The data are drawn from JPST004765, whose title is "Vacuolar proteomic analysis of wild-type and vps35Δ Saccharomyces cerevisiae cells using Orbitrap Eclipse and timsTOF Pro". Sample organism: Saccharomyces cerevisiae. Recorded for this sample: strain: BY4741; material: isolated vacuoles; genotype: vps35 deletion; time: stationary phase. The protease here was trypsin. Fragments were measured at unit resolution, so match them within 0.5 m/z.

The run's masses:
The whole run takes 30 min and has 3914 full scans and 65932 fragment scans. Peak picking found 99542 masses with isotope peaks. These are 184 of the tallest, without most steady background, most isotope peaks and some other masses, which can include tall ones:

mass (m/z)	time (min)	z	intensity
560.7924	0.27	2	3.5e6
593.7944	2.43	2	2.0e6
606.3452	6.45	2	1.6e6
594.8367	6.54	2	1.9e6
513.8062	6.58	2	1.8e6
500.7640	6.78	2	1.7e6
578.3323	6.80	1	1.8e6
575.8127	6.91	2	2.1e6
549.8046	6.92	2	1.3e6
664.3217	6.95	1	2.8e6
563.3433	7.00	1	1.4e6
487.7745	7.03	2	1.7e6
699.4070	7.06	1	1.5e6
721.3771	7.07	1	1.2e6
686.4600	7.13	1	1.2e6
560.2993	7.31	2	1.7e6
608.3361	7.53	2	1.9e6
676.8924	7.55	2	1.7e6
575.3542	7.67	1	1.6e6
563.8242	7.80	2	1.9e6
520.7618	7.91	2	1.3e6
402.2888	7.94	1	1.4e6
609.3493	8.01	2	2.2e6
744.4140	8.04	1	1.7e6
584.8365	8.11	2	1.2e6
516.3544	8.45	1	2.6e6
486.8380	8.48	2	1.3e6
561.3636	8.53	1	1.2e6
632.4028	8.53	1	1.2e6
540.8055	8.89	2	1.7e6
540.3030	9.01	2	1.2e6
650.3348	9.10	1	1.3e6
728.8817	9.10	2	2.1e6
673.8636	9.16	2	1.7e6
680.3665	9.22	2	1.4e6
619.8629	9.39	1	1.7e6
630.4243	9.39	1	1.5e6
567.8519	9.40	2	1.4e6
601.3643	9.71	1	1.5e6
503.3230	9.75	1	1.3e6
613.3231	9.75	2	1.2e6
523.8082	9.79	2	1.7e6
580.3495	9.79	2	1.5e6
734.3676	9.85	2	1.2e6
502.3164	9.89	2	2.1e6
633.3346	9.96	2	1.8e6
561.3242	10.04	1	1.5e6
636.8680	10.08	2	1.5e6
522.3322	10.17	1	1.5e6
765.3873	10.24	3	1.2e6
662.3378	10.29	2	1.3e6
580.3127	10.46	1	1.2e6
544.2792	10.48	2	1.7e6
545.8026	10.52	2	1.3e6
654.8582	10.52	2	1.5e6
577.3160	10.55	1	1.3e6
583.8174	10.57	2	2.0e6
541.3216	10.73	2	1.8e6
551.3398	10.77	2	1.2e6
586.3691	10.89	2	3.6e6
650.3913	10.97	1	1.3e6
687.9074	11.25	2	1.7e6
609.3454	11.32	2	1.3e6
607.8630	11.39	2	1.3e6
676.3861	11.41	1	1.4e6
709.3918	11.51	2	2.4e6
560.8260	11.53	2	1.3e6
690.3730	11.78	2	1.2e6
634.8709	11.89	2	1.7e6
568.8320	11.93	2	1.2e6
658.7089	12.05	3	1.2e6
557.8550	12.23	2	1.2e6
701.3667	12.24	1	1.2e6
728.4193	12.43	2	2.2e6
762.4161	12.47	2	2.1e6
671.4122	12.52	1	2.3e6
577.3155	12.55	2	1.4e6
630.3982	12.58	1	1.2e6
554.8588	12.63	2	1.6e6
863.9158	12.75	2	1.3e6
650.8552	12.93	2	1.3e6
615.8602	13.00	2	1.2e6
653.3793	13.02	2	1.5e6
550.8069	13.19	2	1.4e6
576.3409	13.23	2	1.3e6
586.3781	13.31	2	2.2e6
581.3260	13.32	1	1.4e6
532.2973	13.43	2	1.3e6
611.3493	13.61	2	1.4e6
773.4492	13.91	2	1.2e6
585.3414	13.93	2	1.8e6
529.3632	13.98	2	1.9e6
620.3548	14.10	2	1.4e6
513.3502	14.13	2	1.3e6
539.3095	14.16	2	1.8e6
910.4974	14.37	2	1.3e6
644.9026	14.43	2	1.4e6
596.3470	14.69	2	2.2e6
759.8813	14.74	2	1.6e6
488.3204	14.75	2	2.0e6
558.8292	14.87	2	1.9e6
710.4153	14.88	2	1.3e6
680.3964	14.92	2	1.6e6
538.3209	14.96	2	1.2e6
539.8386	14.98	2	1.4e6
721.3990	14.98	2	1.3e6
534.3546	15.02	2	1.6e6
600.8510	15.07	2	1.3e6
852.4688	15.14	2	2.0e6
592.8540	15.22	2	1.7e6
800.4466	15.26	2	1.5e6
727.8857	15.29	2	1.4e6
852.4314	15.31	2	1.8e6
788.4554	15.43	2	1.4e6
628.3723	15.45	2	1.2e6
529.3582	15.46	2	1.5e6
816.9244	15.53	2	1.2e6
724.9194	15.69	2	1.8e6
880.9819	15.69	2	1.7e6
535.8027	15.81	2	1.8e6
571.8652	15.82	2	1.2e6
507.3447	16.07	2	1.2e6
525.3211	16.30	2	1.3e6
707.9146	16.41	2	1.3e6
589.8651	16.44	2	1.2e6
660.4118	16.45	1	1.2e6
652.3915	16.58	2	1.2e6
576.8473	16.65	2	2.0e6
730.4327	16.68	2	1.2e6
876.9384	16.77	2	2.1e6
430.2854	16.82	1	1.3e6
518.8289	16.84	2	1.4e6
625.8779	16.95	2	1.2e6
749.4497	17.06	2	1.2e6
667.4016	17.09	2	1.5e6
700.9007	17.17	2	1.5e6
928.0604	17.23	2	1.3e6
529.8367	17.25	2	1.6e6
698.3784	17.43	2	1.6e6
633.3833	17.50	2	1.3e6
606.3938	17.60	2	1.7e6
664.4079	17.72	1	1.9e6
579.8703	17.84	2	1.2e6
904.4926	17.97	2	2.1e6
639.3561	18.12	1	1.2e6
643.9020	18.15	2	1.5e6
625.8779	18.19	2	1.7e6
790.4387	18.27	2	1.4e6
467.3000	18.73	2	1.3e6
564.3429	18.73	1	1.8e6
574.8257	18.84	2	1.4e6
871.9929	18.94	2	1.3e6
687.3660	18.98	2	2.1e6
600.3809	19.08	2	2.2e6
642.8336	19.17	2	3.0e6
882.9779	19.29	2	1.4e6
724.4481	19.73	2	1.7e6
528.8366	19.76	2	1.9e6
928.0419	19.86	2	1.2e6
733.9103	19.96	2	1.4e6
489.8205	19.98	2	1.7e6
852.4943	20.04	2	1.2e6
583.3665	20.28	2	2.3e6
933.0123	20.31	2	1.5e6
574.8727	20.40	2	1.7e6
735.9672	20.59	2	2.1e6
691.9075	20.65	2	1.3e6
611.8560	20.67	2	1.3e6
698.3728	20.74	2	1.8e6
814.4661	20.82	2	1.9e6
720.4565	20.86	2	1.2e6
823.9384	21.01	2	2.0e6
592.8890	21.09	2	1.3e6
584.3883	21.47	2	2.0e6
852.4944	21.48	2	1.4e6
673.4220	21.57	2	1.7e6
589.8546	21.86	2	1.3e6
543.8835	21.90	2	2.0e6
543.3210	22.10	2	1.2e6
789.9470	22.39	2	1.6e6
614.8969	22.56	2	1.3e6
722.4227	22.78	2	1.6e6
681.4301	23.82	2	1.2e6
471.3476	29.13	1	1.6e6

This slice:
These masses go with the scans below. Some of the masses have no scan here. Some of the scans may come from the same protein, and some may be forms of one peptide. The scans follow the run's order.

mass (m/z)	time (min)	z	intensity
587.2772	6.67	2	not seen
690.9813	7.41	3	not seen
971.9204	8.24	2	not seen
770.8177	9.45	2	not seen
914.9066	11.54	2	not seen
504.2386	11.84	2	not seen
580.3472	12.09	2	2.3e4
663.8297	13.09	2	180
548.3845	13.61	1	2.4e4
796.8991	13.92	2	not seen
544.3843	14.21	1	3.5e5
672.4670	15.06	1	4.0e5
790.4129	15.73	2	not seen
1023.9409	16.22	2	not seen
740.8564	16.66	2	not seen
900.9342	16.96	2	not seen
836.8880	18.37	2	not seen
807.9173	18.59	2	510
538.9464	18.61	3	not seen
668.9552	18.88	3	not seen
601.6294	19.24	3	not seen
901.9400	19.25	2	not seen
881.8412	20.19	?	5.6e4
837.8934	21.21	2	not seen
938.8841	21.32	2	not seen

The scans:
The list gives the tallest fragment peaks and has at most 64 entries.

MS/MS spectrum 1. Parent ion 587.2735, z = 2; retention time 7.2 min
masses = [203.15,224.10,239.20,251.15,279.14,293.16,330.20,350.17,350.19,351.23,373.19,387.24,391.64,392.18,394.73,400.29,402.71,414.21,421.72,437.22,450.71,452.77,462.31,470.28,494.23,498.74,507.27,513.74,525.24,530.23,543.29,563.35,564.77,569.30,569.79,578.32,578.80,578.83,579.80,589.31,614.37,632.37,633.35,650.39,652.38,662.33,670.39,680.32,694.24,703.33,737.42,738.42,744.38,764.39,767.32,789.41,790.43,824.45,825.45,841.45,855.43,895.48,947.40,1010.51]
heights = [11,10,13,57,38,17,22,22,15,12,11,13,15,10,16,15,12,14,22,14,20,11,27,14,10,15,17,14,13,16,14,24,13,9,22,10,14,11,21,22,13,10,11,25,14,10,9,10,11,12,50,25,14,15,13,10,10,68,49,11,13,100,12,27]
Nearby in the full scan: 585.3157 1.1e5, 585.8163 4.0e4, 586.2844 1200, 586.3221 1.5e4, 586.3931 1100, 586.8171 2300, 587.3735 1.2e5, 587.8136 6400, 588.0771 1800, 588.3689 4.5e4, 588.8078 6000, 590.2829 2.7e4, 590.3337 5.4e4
Fragment annotation:
462.31 → y(4)
563.35 → y(5) +T
650.39 → y(6) +S
737.42 → y(7) +S
824.45 → y(8) +S
895.48 → y(9) +A
1010.51 → y(10) +D
279.14 → b(2) +YD
350.17 → b(3) +A
437.22 → b(4) +S
632.37 → y(6)-H2O
633.35 → y(6)-NH3
694.24 → b(7)-H2O
251.15 → a(2)
578.32 → p-H2O 2+
738.42 → y(7) isotope
Proposed peptide: YDASSSTSTVR (very high)
Source protein: Serine/threonine-protein kinase YPK1 (YPK1, P12688)

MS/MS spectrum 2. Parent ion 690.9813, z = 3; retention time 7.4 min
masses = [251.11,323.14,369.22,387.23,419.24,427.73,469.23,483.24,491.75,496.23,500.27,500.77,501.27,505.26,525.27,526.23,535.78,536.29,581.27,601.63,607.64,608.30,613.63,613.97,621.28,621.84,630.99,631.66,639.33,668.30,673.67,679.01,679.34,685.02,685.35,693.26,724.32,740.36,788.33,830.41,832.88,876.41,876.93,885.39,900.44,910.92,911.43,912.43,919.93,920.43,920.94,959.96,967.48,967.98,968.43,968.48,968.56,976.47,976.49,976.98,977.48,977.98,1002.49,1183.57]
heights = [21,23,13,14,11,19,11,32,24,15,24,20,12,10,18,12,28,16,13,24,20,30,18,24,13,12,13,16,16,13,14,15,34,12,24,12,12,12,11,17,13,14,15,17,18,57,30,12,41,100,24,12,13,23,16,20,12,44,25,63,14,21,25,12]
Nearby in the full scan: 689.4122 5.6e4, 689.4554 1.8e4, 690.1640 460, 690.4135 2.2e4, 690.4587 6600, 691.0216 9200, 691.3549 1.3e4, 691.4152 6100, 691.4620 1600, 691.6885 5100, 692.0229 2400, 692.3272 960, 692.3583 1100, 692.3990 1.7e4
Fragment annotation:
900.44 → y(9)
387.23 → b(3) +KEE
500.27 → b(8) 2+
535.78 → b(9) 2+ +A
621.84 → b(11) 2+ +TA
876.41 → b(16) 2+
919.93 → b(17) 2+ +S
976.47 → b(18) 2+ +I
369.22 → b(3)-H2O
740.36 → b(6)-NH3
910.92 → b(17)-H2O 2+
Proposed peptide: KEEQQNNQATAGEHDASIT (high)
Source protein: Serine/threonine-protein kinase YPK1 (YPK1, P12688)

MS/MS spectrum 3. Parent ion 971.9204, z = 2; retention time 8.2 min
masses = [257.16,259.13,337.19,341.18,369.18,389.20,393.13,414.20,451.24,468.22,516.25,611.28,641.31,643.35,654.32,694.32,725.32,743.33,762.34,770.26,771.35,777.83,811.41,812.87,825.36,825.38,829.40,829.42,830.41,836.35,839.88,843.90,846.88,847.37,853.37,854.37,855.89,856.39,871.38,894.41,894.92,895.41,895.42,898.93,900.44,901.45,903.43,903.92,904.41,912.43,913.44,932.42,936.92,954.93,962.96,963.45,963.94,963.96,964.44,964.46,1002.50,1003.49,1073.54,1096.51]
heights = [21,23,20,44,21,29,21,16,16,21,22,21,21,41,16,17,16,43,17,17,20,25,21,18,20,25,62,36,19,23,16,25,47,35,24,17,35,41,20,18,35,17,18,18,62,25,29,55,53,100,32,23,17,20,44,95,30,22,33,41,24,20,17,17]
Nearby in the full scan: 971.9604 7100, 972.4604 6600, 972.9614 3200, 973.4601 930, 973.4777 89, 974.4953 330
Against scan 2, the neutral mass is about 128.10 Da lighter. Recurring here: scan 2's y(9). Shifted by that mass, divided by the ion's charge: that scan's b(3) to 259.13 (b(2) here), b(17) 2+ to 855.89 (b(16) 2+ here), b(18) 2+ to 912.43 (b(17) 2+ here).
Fragment annotation:
643.35 → y(6)
829.40 → y(8) +GE
900.44 → y(9) +A
259.13 → b(2) +EE
743.33 → b(6)
871.38 → b(7) +Q
855.89 → b(16) 2+
912.43 → b(17) 2+ +I
811.41 → y(8)-H2O
369.18 → b(3)-H2O
611.28 → b(5)-H2O
725.32 → b(6)-H2O
853.37 → b(7)-H2O
1096.51 → b(10)-H2O
962.96 → p-H2O 2+
901.45 → y(9) isotope
Proposed peptide: EEQQNNQATAGEHDASIT (high)
Source protein: Serine/threonine-protein kinase YPK1 (YPK1, P12688)

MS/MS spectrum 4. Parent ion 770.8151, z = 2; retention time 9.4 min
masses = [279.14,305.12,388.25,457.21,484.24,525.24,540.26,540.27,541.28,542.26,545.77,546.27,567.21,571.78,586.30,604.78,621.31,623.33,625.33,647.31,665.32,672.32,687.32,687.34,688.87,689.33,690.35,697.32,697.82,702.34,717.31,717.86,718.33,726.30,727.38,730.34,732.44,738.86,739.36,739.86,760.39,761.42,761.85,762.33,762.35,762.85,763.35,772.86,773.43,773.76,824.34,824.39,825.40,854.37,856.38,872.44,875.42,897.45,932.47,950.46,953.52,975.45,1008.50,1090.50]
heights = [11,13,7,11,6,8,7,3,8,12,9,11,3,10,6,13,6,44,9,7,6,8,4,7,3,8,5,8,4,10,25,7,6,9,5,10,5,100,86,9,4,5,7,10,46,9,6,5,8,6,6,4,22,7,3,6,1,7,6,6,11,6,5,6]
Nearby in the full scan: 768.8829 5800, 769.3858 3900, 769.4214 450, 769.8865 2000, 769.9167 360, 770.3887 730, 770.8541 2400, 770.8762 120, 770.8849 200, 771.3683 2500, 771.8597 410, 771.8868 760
Fragment annotation:
540.26 → y(4)
687.34 → y(5) +F
824.34 → y(6) +H
1090.50 → y(8) +EH
545.77 → y(8) 2+
697.32 → y(11) 2+ +TSD
717.31 → b(6)
854.37 → b(7) +H
Proposed peptide: FTSDEHHFSM[Oxidation]MR (low) or FTSDEHHFSMM[Oxidation]R (low)
Source protein: CDP-diacylglycerol--serine O-phosphatidyltransferase (CHO1, P08456)

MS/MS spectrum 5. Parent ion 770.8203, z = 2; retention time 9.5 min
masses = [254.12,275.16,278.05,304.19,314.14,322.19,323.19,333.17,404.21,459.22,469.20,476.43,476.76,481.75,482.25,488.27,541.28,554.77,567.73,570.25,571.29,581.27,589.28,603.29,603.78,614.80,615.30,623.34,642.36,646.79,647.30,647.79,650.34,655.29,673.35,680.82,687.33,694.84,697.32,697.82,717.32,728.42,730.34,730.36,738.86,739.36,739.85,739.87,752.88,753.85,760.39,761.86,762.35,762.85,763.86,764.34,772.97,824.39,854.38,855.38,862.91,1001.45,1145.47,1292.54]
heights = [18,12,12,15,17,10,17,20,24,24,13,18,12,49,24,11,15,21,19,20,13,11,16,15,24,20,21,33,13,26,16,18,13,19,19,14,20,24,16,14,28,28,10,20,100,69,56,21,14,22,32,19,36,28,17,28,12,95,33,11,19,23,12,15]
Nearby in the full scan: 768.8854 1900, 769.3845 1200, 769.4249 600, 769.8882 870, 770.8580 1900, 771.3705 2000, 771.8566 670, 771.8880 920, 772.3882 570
Fragment annotation:
322.19 → y(2) +M[Oxidation]R
687.33 → y(5) +FSM
824.39 → y(6) +H
603.29 → y(9) 2+ +DEH
1292.54 → y(10) +S
646.79 → y(10) 2+
697.32 → y(11) 2+ +T
717.32 → b(6)
854.38 → b(7) +H
1001.45 → b(8) +F
304.19 → y(2)-H2O
761.86 → p-H2O 2+
855.38 → b(7) isotope
Proposed peptide: FTSDEHHFSMM[Oxidation]R (high) or FTSDEHHFSM[Oxidation]MR (very low)
Source protein: CDP-diacylglycerol--serine O-phosphatidyltransferase (CHO1, P08456)

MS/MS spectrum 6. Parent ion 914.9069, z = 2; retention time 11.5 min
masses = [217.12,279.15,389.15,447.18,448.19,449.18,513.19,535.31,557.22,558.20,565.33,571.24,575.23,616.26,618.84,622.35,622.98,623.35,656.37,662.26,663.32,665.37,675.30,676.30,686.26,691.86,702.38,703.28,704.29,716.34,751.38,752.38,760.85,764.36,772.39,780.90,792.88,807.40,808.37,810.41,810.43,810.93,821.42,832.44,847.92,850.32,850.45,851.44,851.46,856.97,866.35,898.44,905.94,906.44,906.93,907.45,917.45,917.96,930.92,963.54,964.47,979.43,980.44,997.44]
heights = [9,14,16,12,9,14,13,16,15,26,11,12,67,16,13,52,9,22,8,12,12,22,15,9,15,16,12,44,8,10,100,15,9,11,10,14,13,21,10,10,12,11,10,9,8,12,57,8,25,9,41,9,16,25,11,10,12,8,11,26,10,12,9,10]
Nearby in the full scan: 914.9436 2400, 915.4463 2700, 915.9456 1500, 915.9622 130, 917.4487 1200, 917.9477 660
Fragment annotation:
535.31 → y(5)
622.35 → y(6) +S
751.38 → y(7) +E
850.45 → y(8) +V
963.54 → y(9) +I
691.86 → y(12) 2+ +QQY
217.12 → b(2) +SE
447.18 → b(4) +DD
575.23 → b(5) +Q
703.28 → b(6) +Q
866.35 → b(7) +Y
979.43 → b(8) +I
832.44 → y(8)-H2O
557.22 → b(5)-H2O
558.20 → b(5)-NH3
686.26 → b(6)-NH3
675.30 → a(6)
905.94 → p-H2O 2+
704.29 → b(6) isotope
752.38 → y(7) isotope
851.44 → y(8) isotope
964.47 → y(9) isotope
980.44 → b(8) isotope
Proposed peptide: SEDDQQYIVESSEATK (very high)
Source protein: Purine-cytosine permease FCY2 (FCY2, P17064)

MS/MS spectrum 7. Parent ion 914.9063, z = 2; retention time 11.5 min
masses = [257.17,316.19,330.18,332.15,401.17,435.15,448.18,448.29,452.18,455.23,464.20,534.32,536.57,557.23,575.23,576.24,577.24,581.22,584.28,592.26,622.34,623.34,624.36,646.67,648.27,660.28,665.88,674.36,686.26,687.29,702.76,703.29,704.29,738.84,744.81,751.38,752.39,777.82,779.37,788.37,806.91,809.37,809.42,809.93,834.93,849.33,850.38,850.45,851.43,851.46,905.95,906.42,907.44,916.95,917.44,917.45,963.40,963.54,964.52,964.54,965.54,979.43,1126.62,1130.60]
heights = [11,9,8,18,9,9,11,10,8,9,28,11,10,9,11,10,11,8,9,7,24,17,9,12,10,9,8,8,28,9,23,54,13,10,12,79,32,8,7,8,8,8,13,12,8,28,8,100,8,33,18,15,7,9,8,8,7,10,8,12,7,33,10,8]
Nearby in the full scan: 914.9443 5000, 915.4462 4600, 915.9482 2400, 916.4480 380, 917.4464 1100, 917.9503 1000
The same precursor as scan 6 and at about the same time. The peaks in common include that scan's b(5), b(6), b(8), y(6), y(7), y(8) and y(9).
Fragment annotation:
448.18 → y(4)
622.34 → y(6) +SS
751.38 → y(7) +E
850.45 → y(8) +V
963.54 → y(9) +I
1126.62 → y(10) +Y
806.91 → y(14) 2+
332.15 → b(3) +SED
575.23 → b(5) +DQ
703.29 → b(6) +Q
979.43 → b(8) +YI
557.23 → b(5)-H2O
686.26 → b(6)-NH3
849.33 → b(7)-NH3
905.95 → p-H2O 2+
687.29 → b(6)-NH3 isotope
704.29 → b(6) isotope
752.39 → y(7) isotope
851.43 → y(8) isotope
964.52 → y(9) isotope
Proposed peptide: SEDDQQYIVESSEATK (very high)
Source protein: Purine-cytosine permease FCY2 (FCY2, P17064)

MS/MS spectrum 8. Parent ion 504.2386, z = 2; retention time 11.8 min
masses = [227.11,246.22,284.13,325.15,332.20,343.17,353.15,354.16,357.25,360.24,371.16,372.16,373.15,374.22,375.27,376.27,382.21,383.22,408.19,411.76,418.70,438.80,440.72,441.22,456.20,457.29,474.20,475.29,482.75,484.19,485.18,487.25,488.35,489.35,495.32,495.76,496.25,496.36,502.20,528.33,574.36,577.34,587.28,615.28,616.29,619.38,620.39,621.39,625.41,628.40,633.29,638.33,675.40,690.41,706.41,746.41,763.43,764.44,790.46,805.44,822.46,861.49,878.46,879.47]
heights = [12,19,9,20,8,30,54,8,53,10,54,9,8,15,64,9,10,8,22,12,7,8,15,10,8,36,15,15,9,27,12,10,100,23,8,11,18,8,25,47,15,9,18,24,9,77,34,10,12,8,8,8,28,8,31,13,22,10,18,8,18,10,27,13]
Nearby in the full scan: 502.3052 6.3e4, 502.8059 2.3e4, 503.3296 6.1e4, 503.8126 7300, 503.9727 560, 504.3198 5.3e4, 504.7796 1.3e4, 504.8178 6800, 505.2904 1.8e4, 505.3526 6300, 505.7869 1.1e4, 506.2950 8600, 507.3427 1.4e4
Fragment annotation:
246.22 → y(2) +VK
375.27 → y(3) +E
488.35 → y(4) +I
619.38 → y(5) +M
706.41 → y(6) +S
763.43 → y(7) +G
382.21 → y(7) 2+
878.46 → y(8) +N[Deamidated]
633.29 → b(6)
861.49 → b(8) +EV
357.25 → y(3)-H2O
746.41 → y(7)-NH3
227.11 → b(2)-H2O
284.13 → b(3)-H2O
371.16 → b(4)-H2O
502.20 → b(5)-H2O
615.28 → b(6)-H2O
495.32 → p-H2O 2+
376.27 → y(3) isotope
489.35 → y(4) isotope
620.39 → y(5) isotope
764.44 → y(7) isotope
879.47 → y(8) isotope
Proposed peptide: EN[Deamidated]GSMIEVK (very high)
Source protein: Probable metalloreductase AIM14 (AIM14, P53109)

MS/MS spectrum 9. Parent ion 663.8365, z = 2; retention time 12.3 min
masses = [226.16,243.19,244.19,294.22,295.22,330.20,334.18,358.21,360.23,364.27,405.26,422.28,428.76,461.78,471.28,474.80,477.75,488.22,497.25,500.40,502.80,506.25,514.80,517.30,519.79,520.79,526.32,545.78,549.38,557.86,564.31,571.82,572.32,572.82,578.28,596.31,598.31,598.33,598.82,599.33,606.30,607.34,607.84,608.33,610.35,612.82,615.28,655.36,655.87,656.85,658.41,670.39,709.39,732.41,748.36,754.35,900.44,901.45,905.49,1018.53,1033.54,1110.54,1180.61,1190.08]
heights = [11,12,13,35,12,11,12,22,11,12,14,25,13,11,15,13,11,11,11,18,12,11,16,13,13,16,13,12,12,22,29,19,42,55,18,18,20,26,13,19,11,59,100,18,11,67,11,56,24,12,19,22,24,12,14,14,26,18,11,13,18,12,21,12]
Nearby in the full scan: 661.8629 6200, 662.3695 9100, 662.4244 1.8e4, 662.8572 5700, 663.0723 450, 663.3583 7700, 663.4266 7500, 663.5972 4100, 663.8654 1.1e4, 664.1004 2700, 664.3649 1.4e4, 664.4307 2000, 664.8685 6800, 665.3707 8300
Fragment annotation:
294.22 → y(2) +FK
422.28 → y(3) +Q
670.39 → y(5) +TF
900.44 → y(7) +DD
514.80 → y(8) 2+ +K
571.82 → y(9) 2+ +N
607.34 → y(10) 2+ +A
905.49 → b(8)
1033.54 → b(9) +Q
1180.61 → b(10) +F
405.26 → y(3)-NH3
901.45 → y(7) isotope
Proposed peptide: LANKDDTFQFK (very high)
Source protein: Cruciform DNA-recognizing protein 1 (CRP1, P38845)

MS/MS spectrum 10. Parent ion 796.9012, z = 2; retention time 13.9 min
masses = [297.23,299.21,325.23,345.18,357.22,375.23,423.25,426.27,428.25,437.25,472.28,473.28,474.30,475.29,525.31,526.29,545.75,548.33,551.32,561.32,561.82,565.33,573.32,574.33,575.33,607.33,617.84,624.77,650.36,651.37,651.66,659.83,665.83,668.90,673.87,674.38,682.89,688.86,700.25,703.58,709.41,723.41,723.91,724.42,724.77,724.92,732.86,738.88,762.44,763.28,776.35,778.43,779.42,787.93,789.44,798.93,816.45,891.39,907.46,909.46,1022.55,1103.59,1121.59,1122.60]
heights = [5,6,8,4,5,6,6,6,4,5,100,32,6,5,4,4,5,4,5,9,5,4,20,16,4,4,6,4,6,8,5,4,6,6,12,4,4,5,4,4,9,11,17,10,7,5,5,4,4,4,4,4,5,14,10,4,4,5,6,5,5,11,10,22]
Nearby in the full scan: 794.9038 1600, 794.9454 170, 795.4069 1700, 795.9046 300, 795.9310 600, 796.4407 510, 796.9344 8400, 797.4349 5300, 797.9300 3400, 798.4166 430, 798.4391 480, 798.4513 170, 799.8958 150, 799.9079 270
Fragment annotation:
375.23 → y(3) +QVE
472.28 → y(4) +P
573.32 → y(5) +T
437.25 → b(4)
551.32 → b(5) +N
650.36 → b(6) +V
778.43 → b(7) +Q
907.46 → b(8) +E
1121.59 → b(10) +LT
561.32 → b(10) 2+
357.22 → y(3)-H2O
1103.59 → b(10)-H2O
673.87 → b(12) 2+ or y(12)-H2O 2+
723.41 → b(13) 2+ or y(13)-H2O 2+
787.93 → p-H2O 2+
473.28 → y(4) isotope
Proposed peptide: EVAHNVQELTPQVE (very high)
Source protein: Cruciform DNA-recognizing protein 1 (CRP1, P38845)

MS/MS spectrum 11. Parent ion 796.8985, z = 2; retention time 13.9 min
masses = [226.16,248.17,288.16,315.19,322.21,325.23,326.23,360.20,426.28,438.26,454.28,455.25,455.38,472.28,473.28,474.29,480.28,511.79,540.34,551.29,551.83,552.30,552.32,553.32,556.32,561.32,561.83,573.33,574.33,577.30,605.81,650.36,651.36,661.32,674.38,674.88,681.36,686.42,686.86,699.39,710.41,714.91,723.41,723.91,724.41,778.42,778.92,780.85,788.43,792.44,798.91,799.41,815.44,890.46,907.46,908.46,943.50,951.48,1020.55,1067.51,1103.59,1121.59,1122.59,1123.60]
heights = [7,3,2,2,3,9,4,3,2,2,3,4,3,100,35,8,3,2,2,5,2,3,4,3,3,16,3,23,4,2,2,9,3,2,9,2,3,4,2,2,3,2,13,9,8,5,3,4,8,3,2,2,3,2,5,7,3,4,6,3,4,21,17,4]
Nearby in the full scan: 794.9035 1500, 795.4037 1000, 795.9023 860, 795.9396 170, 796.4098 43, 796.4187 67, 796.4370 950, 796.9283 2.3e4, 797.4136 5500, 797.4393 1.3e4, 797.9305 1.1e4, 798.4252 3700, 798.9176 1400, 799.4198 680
The same precursor as scan 10 and at about the same time. The peaks in common include that scan's b(5), b(6), b(7), b(8), b(10), b(10) 2+, y(4) and y(5).
Fragment annotation:
472.28 → y(4)
573.33 → y(5) +T
686.42 → y(6) +L
815.44 → y(7) +E
943.50 → y(8) +Q
551.29 → b(5)
650.36 → b(6) +V
778.42 → b(7) +Q
907.46 → b(8) +E
1020.55 → b(9) +L
1121.59 → b(10) +T
561.32 → b(10) 2+
455.25 → y(4)-NH3
556.32 → y(5)-NH3
890.46 → b(8)-NH3
1103.59 → b(10)-H2O
723.41 → b(13) 2+ or y(13)-H2O 2+
473.28 → y(4) isotope
574.33 → y(5) isotope
651.36 → b(6) isotope
1122.59 → b(10) isotope
Proposed peptide: EVAHNVQELTPQVE (very high)
Source protein: Cruciform DNA-recognizing protein 1 (CRP1, P38845)

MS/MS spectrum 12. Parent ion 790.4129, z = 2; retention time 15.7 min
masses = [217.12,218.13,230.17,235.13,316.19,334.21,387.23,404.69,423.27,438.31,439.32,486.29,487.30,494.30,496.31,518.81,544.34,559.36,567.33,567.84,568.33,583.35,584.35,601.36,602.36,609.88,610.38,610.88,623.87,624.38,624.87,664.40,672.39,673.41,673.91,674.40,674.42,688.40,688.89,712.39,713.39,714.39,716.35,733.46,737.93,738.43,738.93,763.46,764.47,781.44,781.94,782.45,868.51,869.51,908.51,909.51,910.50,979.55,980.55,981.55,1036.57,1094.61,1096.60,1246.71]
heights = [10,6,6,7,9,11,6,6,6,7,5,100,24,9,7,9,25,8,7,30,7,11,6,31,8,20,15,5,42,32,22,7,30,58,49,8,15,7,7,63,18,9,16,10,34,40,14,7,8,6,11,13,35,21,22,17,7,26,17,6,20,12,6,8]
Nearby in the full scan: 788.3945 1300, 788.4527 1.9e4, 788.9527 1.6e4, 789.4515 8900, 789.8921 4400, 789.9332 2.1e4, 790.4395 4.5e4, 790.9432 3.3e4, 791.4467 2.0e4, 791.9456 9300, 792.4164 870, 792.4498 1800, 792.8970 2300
Fragment annotation:
235.13 → y(2) +ES
334.21 → y(3) +V
544.34 → y(5) +PI
601.36 → y(6) +G
672.39 → y(7) +A
868.51 → y(9) +PV
1094.61 → y(11) +PE
387.23 → b(3) +KEE
486.29 → b(4) +V
583.35 → b(5) +P
712.39 → b(6) +E
908.51 → b(8) +PV
979.55 → b(9) +A
1036.57 → b(10) +G
518.81 → b(10) 2+
567.33 → b(11) 2+ +P
1246.71 → b(12) +I
623.87 → b(12) 2+
673.41 → b(13) 2+ +V
737.93 → b(14) 2+ +E
217.12 → y(2)-H2O
316.19 → y(3)-H2O
230.17 → a(2)
487.30 → b(4) isotope
602.36 → y(6) isotope
713.39 → b(6) isotope
869.51 → y(9) isotope
980.55 → b(9) isotope
Proposed peptide: KEEVPEPVAGPIVES (very high)
Source protein: Cruciform DNA-recognizing protein 1 (CRP1, P38845)

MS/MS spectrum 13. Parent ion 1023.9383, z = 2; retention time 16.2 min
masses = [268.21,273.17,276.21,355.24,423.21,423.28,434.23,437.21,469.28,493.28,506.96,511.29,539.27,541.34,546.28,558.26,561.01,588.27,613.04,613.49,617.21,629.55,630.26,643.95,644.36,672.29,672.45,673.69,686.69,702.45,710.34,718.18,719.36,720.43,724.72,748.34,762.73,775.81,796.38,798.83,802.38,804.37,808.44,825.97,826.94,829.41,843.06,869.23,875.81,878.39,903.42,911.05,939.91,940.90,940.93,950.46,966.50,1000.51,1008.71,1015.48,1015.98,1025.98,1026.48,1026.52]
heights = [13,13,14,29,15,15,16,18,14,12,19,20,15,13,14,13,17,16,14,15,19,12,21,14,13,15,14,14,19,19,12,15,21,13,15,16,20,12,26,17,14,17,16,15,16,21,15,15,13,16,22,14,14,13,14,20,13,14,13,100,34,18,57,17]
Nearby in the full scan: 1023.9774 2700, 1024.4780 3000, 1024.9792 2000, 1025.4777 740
Fragment annotation:
276.21 → y(2) +TR
423.21 → y(3) +F
796.38 → y(6) +DEE
268.21 → b(3) +PAV
355.24 → b(4) +S
469.28 → b(5) +N
802.38 → b(8) +SMD
903.42 → b(9) +T
539.27 → b(6)-NH3
Proposed peptide: PAVSNSMDTSNFDEEFTR (very high)
Source protein: Serine/threonine-protein kinase YPK1 (YPK1, P12688)

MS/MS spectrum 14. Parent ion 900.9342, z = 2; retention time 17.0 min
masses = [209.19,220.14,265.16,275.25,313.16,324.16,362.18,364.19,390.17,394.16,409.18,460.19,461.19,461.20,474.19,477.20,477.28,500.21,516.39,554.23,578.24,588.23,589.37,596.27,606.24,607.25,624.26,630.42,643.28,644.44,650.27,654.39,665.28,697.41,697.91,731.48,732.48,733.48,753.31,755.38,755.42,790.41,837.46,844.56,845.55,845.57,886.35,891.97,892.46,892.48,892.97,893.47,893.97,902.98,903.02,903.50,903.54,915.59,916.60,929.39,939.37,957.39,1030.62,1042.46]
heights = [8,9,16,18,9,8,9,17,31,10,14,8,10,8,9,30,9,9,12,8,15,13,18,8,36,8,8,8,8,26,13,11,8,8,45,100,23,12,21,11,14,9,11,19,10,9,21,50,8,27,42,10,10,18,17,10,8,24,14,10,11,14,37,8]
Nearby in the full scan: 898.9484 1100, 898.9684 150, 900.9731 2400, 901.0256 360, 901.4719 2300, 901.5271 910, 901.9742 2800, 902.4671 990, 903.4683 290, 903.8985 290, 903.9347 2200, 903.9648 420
Fragment annotation:
275.25 → y(2) +KK
516.39 → y(4) +QL
644.44 → y(5) +Q
731.48 → y(6) +S
844.56 → y(7) +I
915.59 → y(8) +A
1030.62 → y(9) +D
589.37 → y(10) 2+ +F
697.41 → y(12) 2+ +SE
624.26 → b(5)
886.35 → b(7) +FD
957.39 → b(8) +A
390.17 → b(3)-H2O
477.20 → b(4)-H2O
606.24 → b(5)-H2O
753.31 → b(6)-H2O
939.37 → b(8)-H2O
265.16 → a(2)
596.27 → a(5)
929.39 → a(8)
1042.46 → a(9)
891.97 → p-H2O 2+
607.25 → b(5)-H2O isotope
732.48 → y(6) isotope
845.55 → y(7) isotope
916.60 → y(8) isotope
Proposed peptide: EYDSEFDAISQQLKK (very high)
Source protein: Uncharacterized glycosyl hydrolase YBR056W (YBR056W, P38081)

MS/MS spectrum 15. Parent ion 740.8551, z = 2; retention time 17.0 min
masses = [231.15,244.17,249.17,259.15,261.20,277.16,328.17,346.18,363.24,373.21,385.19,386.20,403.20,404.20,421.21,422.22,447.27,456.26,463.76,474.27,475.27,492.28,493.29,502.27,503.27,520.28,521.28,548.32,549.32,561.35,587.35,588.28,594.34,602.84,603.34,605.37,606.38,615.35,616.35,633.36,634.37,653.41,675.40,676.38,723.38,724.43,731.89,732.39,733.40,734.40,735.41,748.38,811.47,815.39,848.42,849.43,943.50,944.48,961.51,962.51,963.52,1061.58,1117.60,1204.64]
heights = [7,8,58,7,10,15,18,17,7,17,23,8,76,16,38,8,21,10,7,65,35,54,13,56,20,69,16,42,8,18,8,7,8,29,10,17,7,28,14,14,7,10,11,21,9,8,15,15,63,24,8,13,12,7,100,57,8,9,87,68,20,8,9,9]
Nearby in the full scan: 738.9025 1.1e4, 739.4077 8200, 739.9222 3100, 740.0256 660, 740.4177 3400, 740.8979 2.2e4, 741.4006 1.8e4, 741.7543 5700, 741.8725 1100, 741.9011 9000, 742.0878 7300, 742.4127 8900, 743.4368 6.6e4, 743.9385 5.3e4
Fragment annotation:
261.20 → y(2) +NK
447.27 → y(3) +W
548.32 → y(4) +T
676.38 → y(5) +Q
733.40 → y(6) +G
848.42 → y(7) +D
961.51 → y(8) +L
1117.60 → y(10) +GV
1204.64 → y(11) +S
602.84 → y(11) 2+
277.16 → b(2) +EF
421.21 → b(4) +SG
520.28 → b(5) +V
633.36 → b(6) +L
748.38 → b(7) +D
244.17 → y(2)-NH3
943.50 → y(8)-H2O
944.48 → y(8)-NH3
259.15 → b(2)-H2O
346.18 → b(3)-H2O
403.20 → b(4)-H2O
502.27 → b(5)-H2O
615.35 → b(6)-H2O
249.17 → a(2)
492.28 → a(5)
605.37 → a(6)
731.89 → p-H2O 2+
404.20 → b(4)-H2O isotope
422.22 → b(4) isotope
503.27 → b(5)-H2O isotope
521.28 → b(5) isotope
549.32 → y(4) isotope
616.35 → b(6)-H2O isotope
634.37 → b(6) isotope
734.40 → y(6) isotope
849.43 → y(7) isotope
962.51 → y(8) isotope
Proposed peptide: EFSGVLDGQTWNK (very high)
Source protein: Uncharacterized glycosyl hydrolase YBR056W (YBR056W, P38081)

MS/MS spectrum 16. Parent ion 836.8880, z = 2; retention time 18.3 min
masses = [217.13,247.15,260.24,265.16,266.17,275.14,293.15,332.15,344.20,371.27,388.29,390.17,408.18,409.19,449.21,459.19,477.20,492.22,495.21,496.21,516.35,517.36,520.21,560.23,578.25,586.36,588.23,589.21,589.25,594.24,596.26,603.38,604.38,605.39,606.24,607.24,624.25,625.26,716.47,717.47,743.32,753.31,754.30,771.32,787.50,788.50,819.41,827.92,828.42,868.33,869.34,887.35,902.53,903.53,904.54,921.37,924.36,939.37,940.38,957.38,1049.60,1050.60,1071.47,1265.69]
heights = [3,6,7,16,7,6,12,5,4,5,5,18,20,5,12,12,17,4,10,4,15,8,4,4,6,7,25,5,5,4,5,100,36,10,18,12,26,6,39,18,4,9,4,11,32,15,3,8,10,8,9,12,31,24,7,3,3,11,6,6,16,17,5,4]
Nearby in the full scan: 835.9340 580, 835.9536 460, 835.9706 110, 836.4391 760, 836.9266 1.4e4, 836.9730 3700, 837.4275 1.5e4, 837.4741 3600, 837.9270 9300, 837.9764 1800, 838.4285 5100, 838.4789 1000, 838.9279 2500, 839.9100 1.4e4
Against scan 14, the neutral mass is about 128.09 Da lighter. The peaks in common include that scan's b(5) and b(8). Moved by the same mass: that scan's y(4) to 388.29 (y(3) here), y(5) to 516.35 (y(4) here), y(6) to 603.38 (y(5) here), y(7) to 716.47 (y(6) here), y(8) to 787.50 (y(7) here).
Fragment annotation:
260.24 → y(2) +LK
388.29 → y(3) +Q
516.35 → y(4) +Q
603.38 → y(5) +S
716.47 → y(6) +I
787.50 → y(7) +A
902.53 → y(8) +D
1049.60 → y(9) +F
1265.69 → y(11) +SE
293.15 → b(2) +EY
408.18 → b(3) +D
495.21 → b(4) +S
624.25 → b(5) +E
771.32 → b(6) +F
957.38 → b(8) +DA
371.27 → y(3)-NH3
586.36 → y(5)-NH3
275.14 → b(2)-H2O
390.17 → b(3)-H2O
477.20 → b(4)-H2O
606.24 → b(5)-H2O
753.31 → b(6)-H2O
868.33 → b(7)-H2O
939.37 → b(8)-H2O
265.16 → a(2)
596.26 → a(5)
743.32 → a(6)
827.92 → p-H2O 2+
409.19 → b(3) isotope
496.21 → b(4) isotope
604.38 → y(5) isotope
625.26 → b(5) isotope
717.47 → y(6) isotope
788.50 → y(7) isotope
Proposed peptide: EYDSEFDAISQQLK (very high)
Source protein: Uncharacterized glycosyl hydrolase YBR056W (YBR056W, P38081)

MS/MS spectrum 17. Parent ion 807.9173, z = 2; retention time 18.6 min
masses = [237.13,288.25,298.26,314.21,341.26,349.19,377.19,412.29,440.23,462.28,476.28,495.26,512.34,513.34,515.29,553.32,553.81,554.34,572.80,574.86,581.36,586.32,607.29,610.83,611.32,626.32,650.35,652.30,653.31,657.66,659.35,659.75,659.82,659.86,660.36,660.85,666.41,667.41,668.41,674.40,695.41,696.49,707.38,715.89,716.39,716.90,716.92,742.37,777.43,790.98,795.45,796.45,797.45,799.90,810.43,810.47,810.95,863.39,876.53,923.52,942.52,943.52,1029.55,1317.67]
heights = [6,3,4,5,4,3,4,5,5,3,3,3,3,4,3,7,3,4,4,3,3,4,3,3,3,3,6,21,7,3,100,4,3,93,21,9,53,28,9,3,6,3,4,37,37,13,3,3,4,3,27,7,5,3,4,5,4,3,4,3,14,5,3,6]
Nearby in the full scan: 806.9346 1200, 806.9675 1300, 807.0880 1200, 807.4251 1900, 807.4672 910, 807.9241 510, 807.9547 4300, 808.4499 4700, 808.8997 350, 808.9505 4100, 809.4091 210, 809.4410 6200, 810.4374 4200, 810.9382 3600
Fragment annotation:
288.25 → y(2) +IR
512.34 → y(4) +SH
666.41 → y(6) +PG
795.45 → y(7) +E
942.52 → y(8) +F
553.32 → y(9) 2+ +Y
610.83 → y(10) 2+ +D
1317.67 → y(11) +P
659.35 → y(11) 2+
715.89 → y(12) 2+ +L
298.26 → b(3) +AIL
495.26 → y(4)-NH3
777.43 → y(7)-H2O
377.19 → b(4)-H2O
667.41 → y(6) isotope
796.45 → y(7) isotope
943.52 → y(8) isotope
Proposed peptide: AILPDYFEPGSHIR (very high)
Source protein: Probable metalloreductase AIM14 (AIM14, P53109)

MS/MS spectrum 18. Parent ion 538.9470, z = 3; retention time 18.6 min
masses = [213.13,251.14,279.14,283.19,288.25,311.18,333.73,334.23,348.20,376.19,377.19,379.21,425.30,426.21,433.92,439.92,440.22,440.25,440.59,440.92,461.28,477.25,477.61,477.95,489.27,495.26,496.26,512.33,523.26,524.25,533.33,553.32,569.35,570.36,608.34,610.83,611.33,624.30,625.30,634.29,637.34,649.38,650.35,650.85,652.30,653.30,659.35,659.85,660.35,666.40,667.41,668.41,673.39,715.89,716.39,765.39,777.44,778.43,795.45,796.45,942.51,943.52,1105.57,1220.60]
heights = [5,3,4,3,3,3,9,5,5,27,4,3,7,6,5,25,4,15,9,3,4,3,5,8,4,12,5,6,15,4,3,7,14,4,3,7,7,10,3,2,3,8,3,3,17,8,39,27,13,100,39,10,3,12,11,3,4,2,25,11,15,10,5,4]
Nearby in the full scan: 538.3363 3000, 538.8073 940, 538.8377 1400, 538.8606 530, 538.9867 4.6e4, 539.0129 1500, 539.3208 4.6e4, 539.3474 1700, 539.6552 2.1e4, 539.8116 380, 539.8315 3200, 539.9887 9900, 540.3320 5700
Same neutral mass as scan 17, at another charge and at about the same time. Recurring here: that scan's y(4), y(6), y(7), y(8), y(9) 2+, y(10) 2+, y(11) 2+ and y(12) 2+.
Fragment annotation:
288.25 → y(2) +IR
425.30 → y(3) +H
512.33 → y(4) +S
569.35 → y(5) +G
666.40 → y(6) +P
333.73 → y(6) 2+
795.45 → y(7) +E
942.51 → y(8) +F
1105.57 → y(9) +Y
553.32 → y(9) 2+
1220.60 → y(10) +D
610.83 → y(10) 2+
659.35 → y(11) 2+ +P
439.92 → y(11) 3+
715.89 → y(12) 2+ +L
673.39 → b(6)
495.26 → y(4)-NH3
649.38 → y(6)-NH3
777.44 → y(7)-H2O
570.36 → y(5) isotope
650.35 → y(6)-NH3 isotope
667.41 → y(6) isotope
796.45 → y(7) isotope
943.52 → y(8) isotope
Proposed peptide: AILPDYFEPGSHIR (very high)
Source protein: Probable metalloreductase AIM14 (AIM14, P53109)

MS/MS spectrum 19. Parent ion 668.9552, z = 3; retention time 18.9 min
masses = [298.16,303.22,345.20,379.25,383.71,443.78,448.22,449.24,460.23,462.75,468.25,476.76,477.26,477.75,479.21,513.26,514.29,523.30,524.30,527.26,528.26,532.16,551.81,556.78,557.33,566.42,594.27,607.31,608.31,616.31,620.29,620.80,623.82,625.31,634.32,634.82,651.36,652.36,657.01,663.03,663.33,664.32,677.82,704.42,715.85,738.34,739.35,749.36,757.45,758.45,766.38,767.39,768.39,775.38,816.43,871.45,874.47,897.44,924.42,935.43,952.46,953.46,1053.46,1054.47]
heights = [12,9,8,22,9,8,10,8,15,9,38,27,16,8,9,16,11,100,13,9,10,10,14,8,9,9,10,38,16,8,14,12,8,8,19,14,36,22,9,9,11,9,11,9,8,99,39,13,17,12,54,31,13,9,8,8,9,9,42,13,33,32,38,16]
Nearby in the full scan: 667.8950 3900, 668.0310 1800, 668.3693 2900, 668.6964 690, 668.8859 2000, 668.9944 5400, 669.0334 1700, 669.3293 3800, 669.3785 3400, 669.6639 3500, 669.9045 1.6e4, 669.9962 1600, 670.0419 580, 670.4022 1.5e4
Fragment annotation:
303.22 → y(2) +QR
523.30 → y(4) +GY
651.36 → y(5) +Q
766.38 → y(6) +D
383.71 → y(6) 2+
952.46 → y(7) +W
476.76 → y(7) 2+
460.23 → b(4)
607.31 → b(5) +F
738.34 → b(6) +M
924.42 → b(7) +W
462.75 → b(7) 2+
1053.46 → b(8) +E
527.26 → b(8) 2+
620.29 → b(9) 2+ +W
677.82 → b(10) 2+ +D
448.22 → y(3)-H2O
749.36 → y(6)-NH3
935.43 → y(7)-NH3
634.32 → y(9) 2+ or y(5)-NH3
663.33 → p-H2O 3+
524.30 → y(4) isotope
608.31 → b(5) isotope
739.35 → b(6) isotope
767.39 → y(6) isotope
1054.47 → b(8) isotope
Proposed peptide: KDSEFMWEWDQGYQR (very high)
Source protein: Uncharacterized glycosyl hydrolase YBR056W (YBR056W, P38081)

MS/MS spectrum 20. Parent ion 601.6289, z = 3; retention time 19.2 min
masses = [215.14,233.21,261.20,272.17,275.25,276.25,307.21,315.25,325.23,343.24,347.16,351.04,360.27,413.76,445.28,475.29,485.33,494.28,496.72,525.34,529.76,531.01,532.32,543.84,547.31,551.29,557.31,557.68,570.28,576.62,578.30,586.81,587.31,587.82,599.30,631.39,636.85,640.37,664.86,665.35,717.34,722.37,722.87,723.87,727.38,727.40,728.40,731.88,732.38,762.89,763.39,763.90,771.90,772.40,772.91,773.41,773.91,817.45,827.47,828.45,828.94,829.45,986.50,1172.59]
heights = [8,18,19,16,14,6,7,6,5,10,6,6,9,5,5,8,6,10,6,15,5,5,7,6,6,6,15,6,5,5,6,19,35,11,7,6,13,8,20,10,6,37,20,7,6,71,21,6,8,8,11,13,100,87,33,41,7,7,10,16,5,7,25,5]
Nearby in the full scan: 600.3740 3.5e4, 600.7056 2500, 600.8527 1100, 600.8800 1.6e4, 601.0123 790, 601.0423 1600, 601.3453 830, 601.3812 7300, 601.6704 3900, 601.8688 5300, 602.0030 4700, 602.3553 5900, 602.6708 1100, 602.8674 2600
Fragment annotation:
275.25 → y(2) +KK
525.34 → y(4) +SY
640.37 → y(5) +D
727.40 → y(6) +S
413.76 → y(7) 2+ +V
986.50 → y(8) +C[Carbamidomethyl]
1172.59 → y(9) +W
586.81 → y(9) 2+
664.86 → y(11) 2+ +GV
722.37 → y(12) 2+ +D
771.90 → y(13) 2+ +V
828.45 → y(14) 2+ +I
261.20 → b(2) +FI
360.27 → b(3) +V
475.29 → b(4) +D
532.32 → b(5) +G
631.39 → b(6) +V
817.45 → b(7) +W
762.89 → y(13)-H2O 2+
343.24 → b(3)-NH3
529.76 → b(9)-H2O 2+
233.21 → a(2)
728.40 → y(6) isotope
Proposed peptide: FIVDGVWC[Carbamidomethyl]VSDSYKK (very high)
Source protein: Cruciform DNA-recognizing protein 1 (CRP1, P38845)

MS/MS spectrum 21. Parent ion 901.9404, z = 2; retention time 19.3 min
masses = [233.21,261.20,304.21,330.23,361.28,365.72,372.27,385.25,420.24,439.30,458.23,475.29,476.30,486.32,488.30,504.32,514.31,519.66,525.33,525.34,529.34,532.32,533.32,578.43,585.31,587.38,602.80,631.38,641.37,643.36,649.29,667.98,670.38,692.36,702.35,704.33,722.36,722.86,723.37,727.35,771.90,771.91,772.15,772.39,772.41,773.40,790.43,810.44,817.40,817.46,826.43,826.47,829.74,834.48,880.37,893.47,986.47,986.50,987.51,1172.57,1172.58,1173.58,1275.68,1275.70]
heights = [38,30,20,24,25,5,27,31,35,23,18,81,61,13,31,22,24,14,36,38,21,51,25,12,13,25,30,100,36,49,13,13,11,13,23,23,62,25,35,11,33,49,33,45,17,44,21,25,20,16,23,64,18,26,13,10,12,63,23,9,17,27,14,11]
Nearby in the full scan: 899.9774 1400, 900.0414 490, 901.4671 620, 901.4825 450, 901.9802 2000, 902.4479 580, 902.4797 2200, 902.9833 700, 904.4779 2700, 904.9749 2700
Same neutral mass as scan 20, at another charge and at about the same time. The peaks in common include that scan's b(6), b(7), y(4), y(6), y(8), y(9), y(12) 2+ and y(13) 2+.
Fragment annotation:
525.34 → y(4)
727.35 → y(6) +SD
826.47 → y(7) +V
986.50 → y(8) +C[Carbamidomethyl]
1172.58 → y(9) +W
722.36 → y(12) 2+ +DGV
771.91 → y(13) 2+ +V
261.20 → b(2) +FI
475.29 → b(4) +VD
532.32 → b(5) +G
631.38 → b(6) +V
817.40 → b(7) +W
420.24 → y(3)-H2O
514.31 → b(5)-H2O
233.21 → a(2)
504.32 → a(5)
987.51 → y(8) isotope
Proposed peptide: FIVDGVWC[Carbamidomethyl]VSDSYKK (very high)
Source protein: Cruciform DNA-recognizing protein 1 (CRP1, P38845)

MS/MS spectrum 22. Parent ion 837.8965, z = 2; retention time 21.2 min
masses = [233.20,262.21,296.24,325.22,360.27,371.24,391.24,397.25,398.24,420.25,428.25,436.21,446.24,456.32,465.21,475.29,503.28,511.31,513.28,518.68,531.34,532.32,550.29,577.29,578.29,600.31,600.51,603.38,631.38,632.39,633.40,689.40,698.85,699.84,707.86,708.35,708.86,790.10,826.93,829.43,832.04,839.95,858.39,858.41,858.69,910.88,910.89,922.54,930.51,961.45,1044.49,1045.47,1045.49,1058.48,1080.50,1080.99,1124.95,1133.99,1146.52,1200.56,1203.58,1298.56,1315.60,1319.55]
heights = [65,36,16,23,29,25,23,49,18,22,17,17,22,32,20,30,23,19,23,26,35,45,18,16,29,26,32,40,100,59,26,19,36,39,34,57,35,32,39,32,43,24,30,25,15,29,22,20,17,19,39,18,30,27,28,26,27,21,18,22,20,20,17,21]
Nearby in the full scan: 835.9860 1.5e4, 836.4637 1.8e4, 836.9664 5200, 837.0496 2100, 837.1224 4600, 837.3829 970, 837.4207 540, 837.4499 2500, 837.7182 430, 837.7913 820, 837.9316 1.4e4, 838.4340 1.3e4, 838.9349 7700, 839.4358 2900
Relative to scan 20, this peptide measures about 128.09 Da lighter. Shared peaks include that scan's b(3), b(4), b(5) and b(6). Shifted by that mass, divided by the ion's charge: scan 20's y(4) to 397.25 (y(3) here), y(8) to 858.39 (y(7) here), y(9) to 1044.49 (y(8) here), y(13) 2+ to 707.86 (y(12) 2+ here).
Fragment annotation:
397.25 → y(3) +SYK
858.39 → y(7)
1044.49 → y(8) +W
1200.56 → y(10) +GV
1315.60 → y(11) +D
707.86 → y(12) 2+ +V
360.27 → b(3) +FIV
475.29 → b(4) +D
532.32 → b(5) +G
631.38 → b(6) +V
1298.56 → y(11)-NH3
1058.48 → b(9)-H2O
233.20 → a(2)
603.38 → a(6)
398.24 → y(3) isotope
1045.47 → y(8) isotope
Proposed peptide: FIVDGVWC[Carbamidomethyl]VSDSYK (very high)
Source protein: Cruciform DNA-recognizing protein 1 (CRP1, P38845)

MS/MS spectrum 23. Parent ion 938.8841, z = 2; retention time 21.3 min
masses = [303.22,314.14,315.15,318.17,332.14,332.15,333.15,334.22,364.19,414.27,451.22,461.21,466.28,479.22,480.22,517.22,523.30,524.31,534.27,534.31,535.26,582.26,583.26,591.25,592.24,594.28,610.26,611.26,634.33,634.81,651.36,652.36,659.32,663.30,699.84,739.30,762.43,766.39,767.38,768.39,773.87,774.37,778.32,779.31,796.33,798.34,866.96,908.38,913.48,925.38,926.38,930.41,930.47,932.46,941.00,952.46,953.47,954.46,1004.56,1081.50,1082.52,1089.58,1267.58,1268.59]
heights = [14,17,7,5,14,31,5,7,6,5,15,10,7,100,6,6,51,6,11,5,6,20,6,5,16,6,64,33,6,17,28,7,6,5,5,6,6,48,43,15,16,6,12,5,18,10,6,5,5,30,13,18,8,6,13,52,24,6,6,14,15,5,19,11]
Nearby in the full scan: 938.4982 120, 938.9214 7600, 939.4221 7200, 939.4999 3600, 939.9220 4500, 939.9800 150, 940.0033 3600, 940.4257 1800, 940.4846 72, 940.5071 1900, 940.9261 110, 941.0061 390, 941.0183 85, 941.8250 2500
Relative to scan 19, this peptide measures about 128.09 Da lighter. Shared peaks include that scan's y(2), y(4), y(5), y(6) and y(7). Shifted by that mass: that scan's b(4) to 332.15 (b(3) here), b(5) to 479.22 (b(4) here), b(6) to 610.26 (b(5) here), b(7) to 796.33 (b(6) here), b(8) to 925.38 (b(7) here).
Fragment annotation:
303.22 → y(2) +QR
466.28 → y(3) +Y
523.30 → y(4) +G
651.36 → y(5) +Q
766.39 → y(6) +D
952.46 → y(7) +W
1081.50 → y(8) +E
1267.58 → y(9) +W
699.84 → y(10) 2+ +M
332.15 → b(3) +DSE
479.22 → b(4) +F
610.26 → b(5) +M
796.33 → b(6) +W
925.38 → b(7) +E
314.14 → b(3)-H2O
461.21 → b(4)-H2O
592.24 → b(5)-H2O
778.32 → b(6)-H2O
908.38 → b(7)-NH3
451.22 → a(4)
582.26 → a(5)
480.22 → b(4) isotope
524.31 → y(4) isotope
611.26 → b(5) isotope
652.36 → y(5) isotope
926.38 → b(7) isotope
953.47 → y(7) isotope
1268.59 → y(9) isotope
Proposed peptide: DSEFMWEWDQGYQR (very high)
Source protein: Uncharacterized glycosyl hydrolase YBR056W (YBR056W, P38081)

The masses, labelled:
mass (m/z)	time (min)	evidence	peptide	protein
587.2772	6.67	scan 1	YDASSSTSTVR	YPK1
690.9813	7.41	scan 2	KEEQQNNQATAGEHDASIT	YPK1
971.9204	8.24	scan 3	EEQQNNQATAGEHDASIT	YPK1
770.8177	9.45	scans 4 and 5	FTSDEHHFSMM[Oxidation]R (site uncertain)	CHO1
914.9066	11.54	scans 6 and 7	SEDDQQYIVESSEATK	FCY2
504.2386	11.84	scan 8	EN[Deamidated]GSMIEVK	AIM14
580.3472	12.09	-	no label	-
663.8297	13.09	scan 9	LANKDDTFQFK	CRP1
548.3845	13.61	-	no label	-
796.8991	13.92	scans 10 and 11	EVAHNVQELTPQVE	CRP1
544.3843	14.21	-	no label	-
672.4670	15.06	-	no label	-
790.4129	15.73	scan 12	KEEVPEPVAGPIVES	CRP1
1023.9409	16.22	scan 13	PAVSNSMDTSNFDEEFTR	YPK1
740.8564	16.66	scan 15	EFSGVLDGQTWNK	YBR056W
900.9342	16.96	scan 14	EYDSEFDAISQQLKK	YBR056W
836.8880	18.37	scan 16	EYDSEFDAISQQLK	YBR056W
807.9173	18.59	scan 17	AILPDYFEPGSHIR	AIM14
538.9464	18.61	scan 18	AILPDYFEPGSHIR	AIM14
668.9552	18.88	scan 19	KDSEFMWEWDQGYQR	YBR056W
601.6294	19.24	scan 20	FIVDGVWC[Carbamidomethyl]VSDSYKK	CRP1
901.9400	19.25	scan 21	FIVDGVWC[Carbamidomethyl]VSDSYKK	CRP1
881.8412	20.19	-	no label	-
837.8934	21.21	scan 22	FIVDGVWC[Carbamidomethyl]VSDSYK	CRP1
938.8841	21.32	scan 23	DSEFMWEWDQGYQR	YBR056W

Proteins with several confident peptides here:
- Scans 1, 2, 3 and 13: 4 peptides of Serine/threonine-protein kinase YPK1 (YPK1, P12688). These scans cover residues 30-48, 72-82 and 621-638 of its 680 residues.
- Scans 8, 17 and 18: 2 peptides of Probable metalloreductase AIM14 (AIM14, P53109). These scans cover residues 276-289 and 504-512 of its 570 residues.
- Scans 9, 10, 11, 12, 20, 21 and 22: 5 peptides of Cruciform DNA-recognizing protein 1 (CRP1, P38845). These scans cover residues 51-76, 251-265 and 286-299 of its 465 residues.
- Scans 14, 15, 16, 19 and 23: 5 peptides of Uncharacterized glycosyl hydrolase YBR056W (YBR056W, P38081). These scans cover residues 74-88, 333-345 and 479-493 of its 501 residues.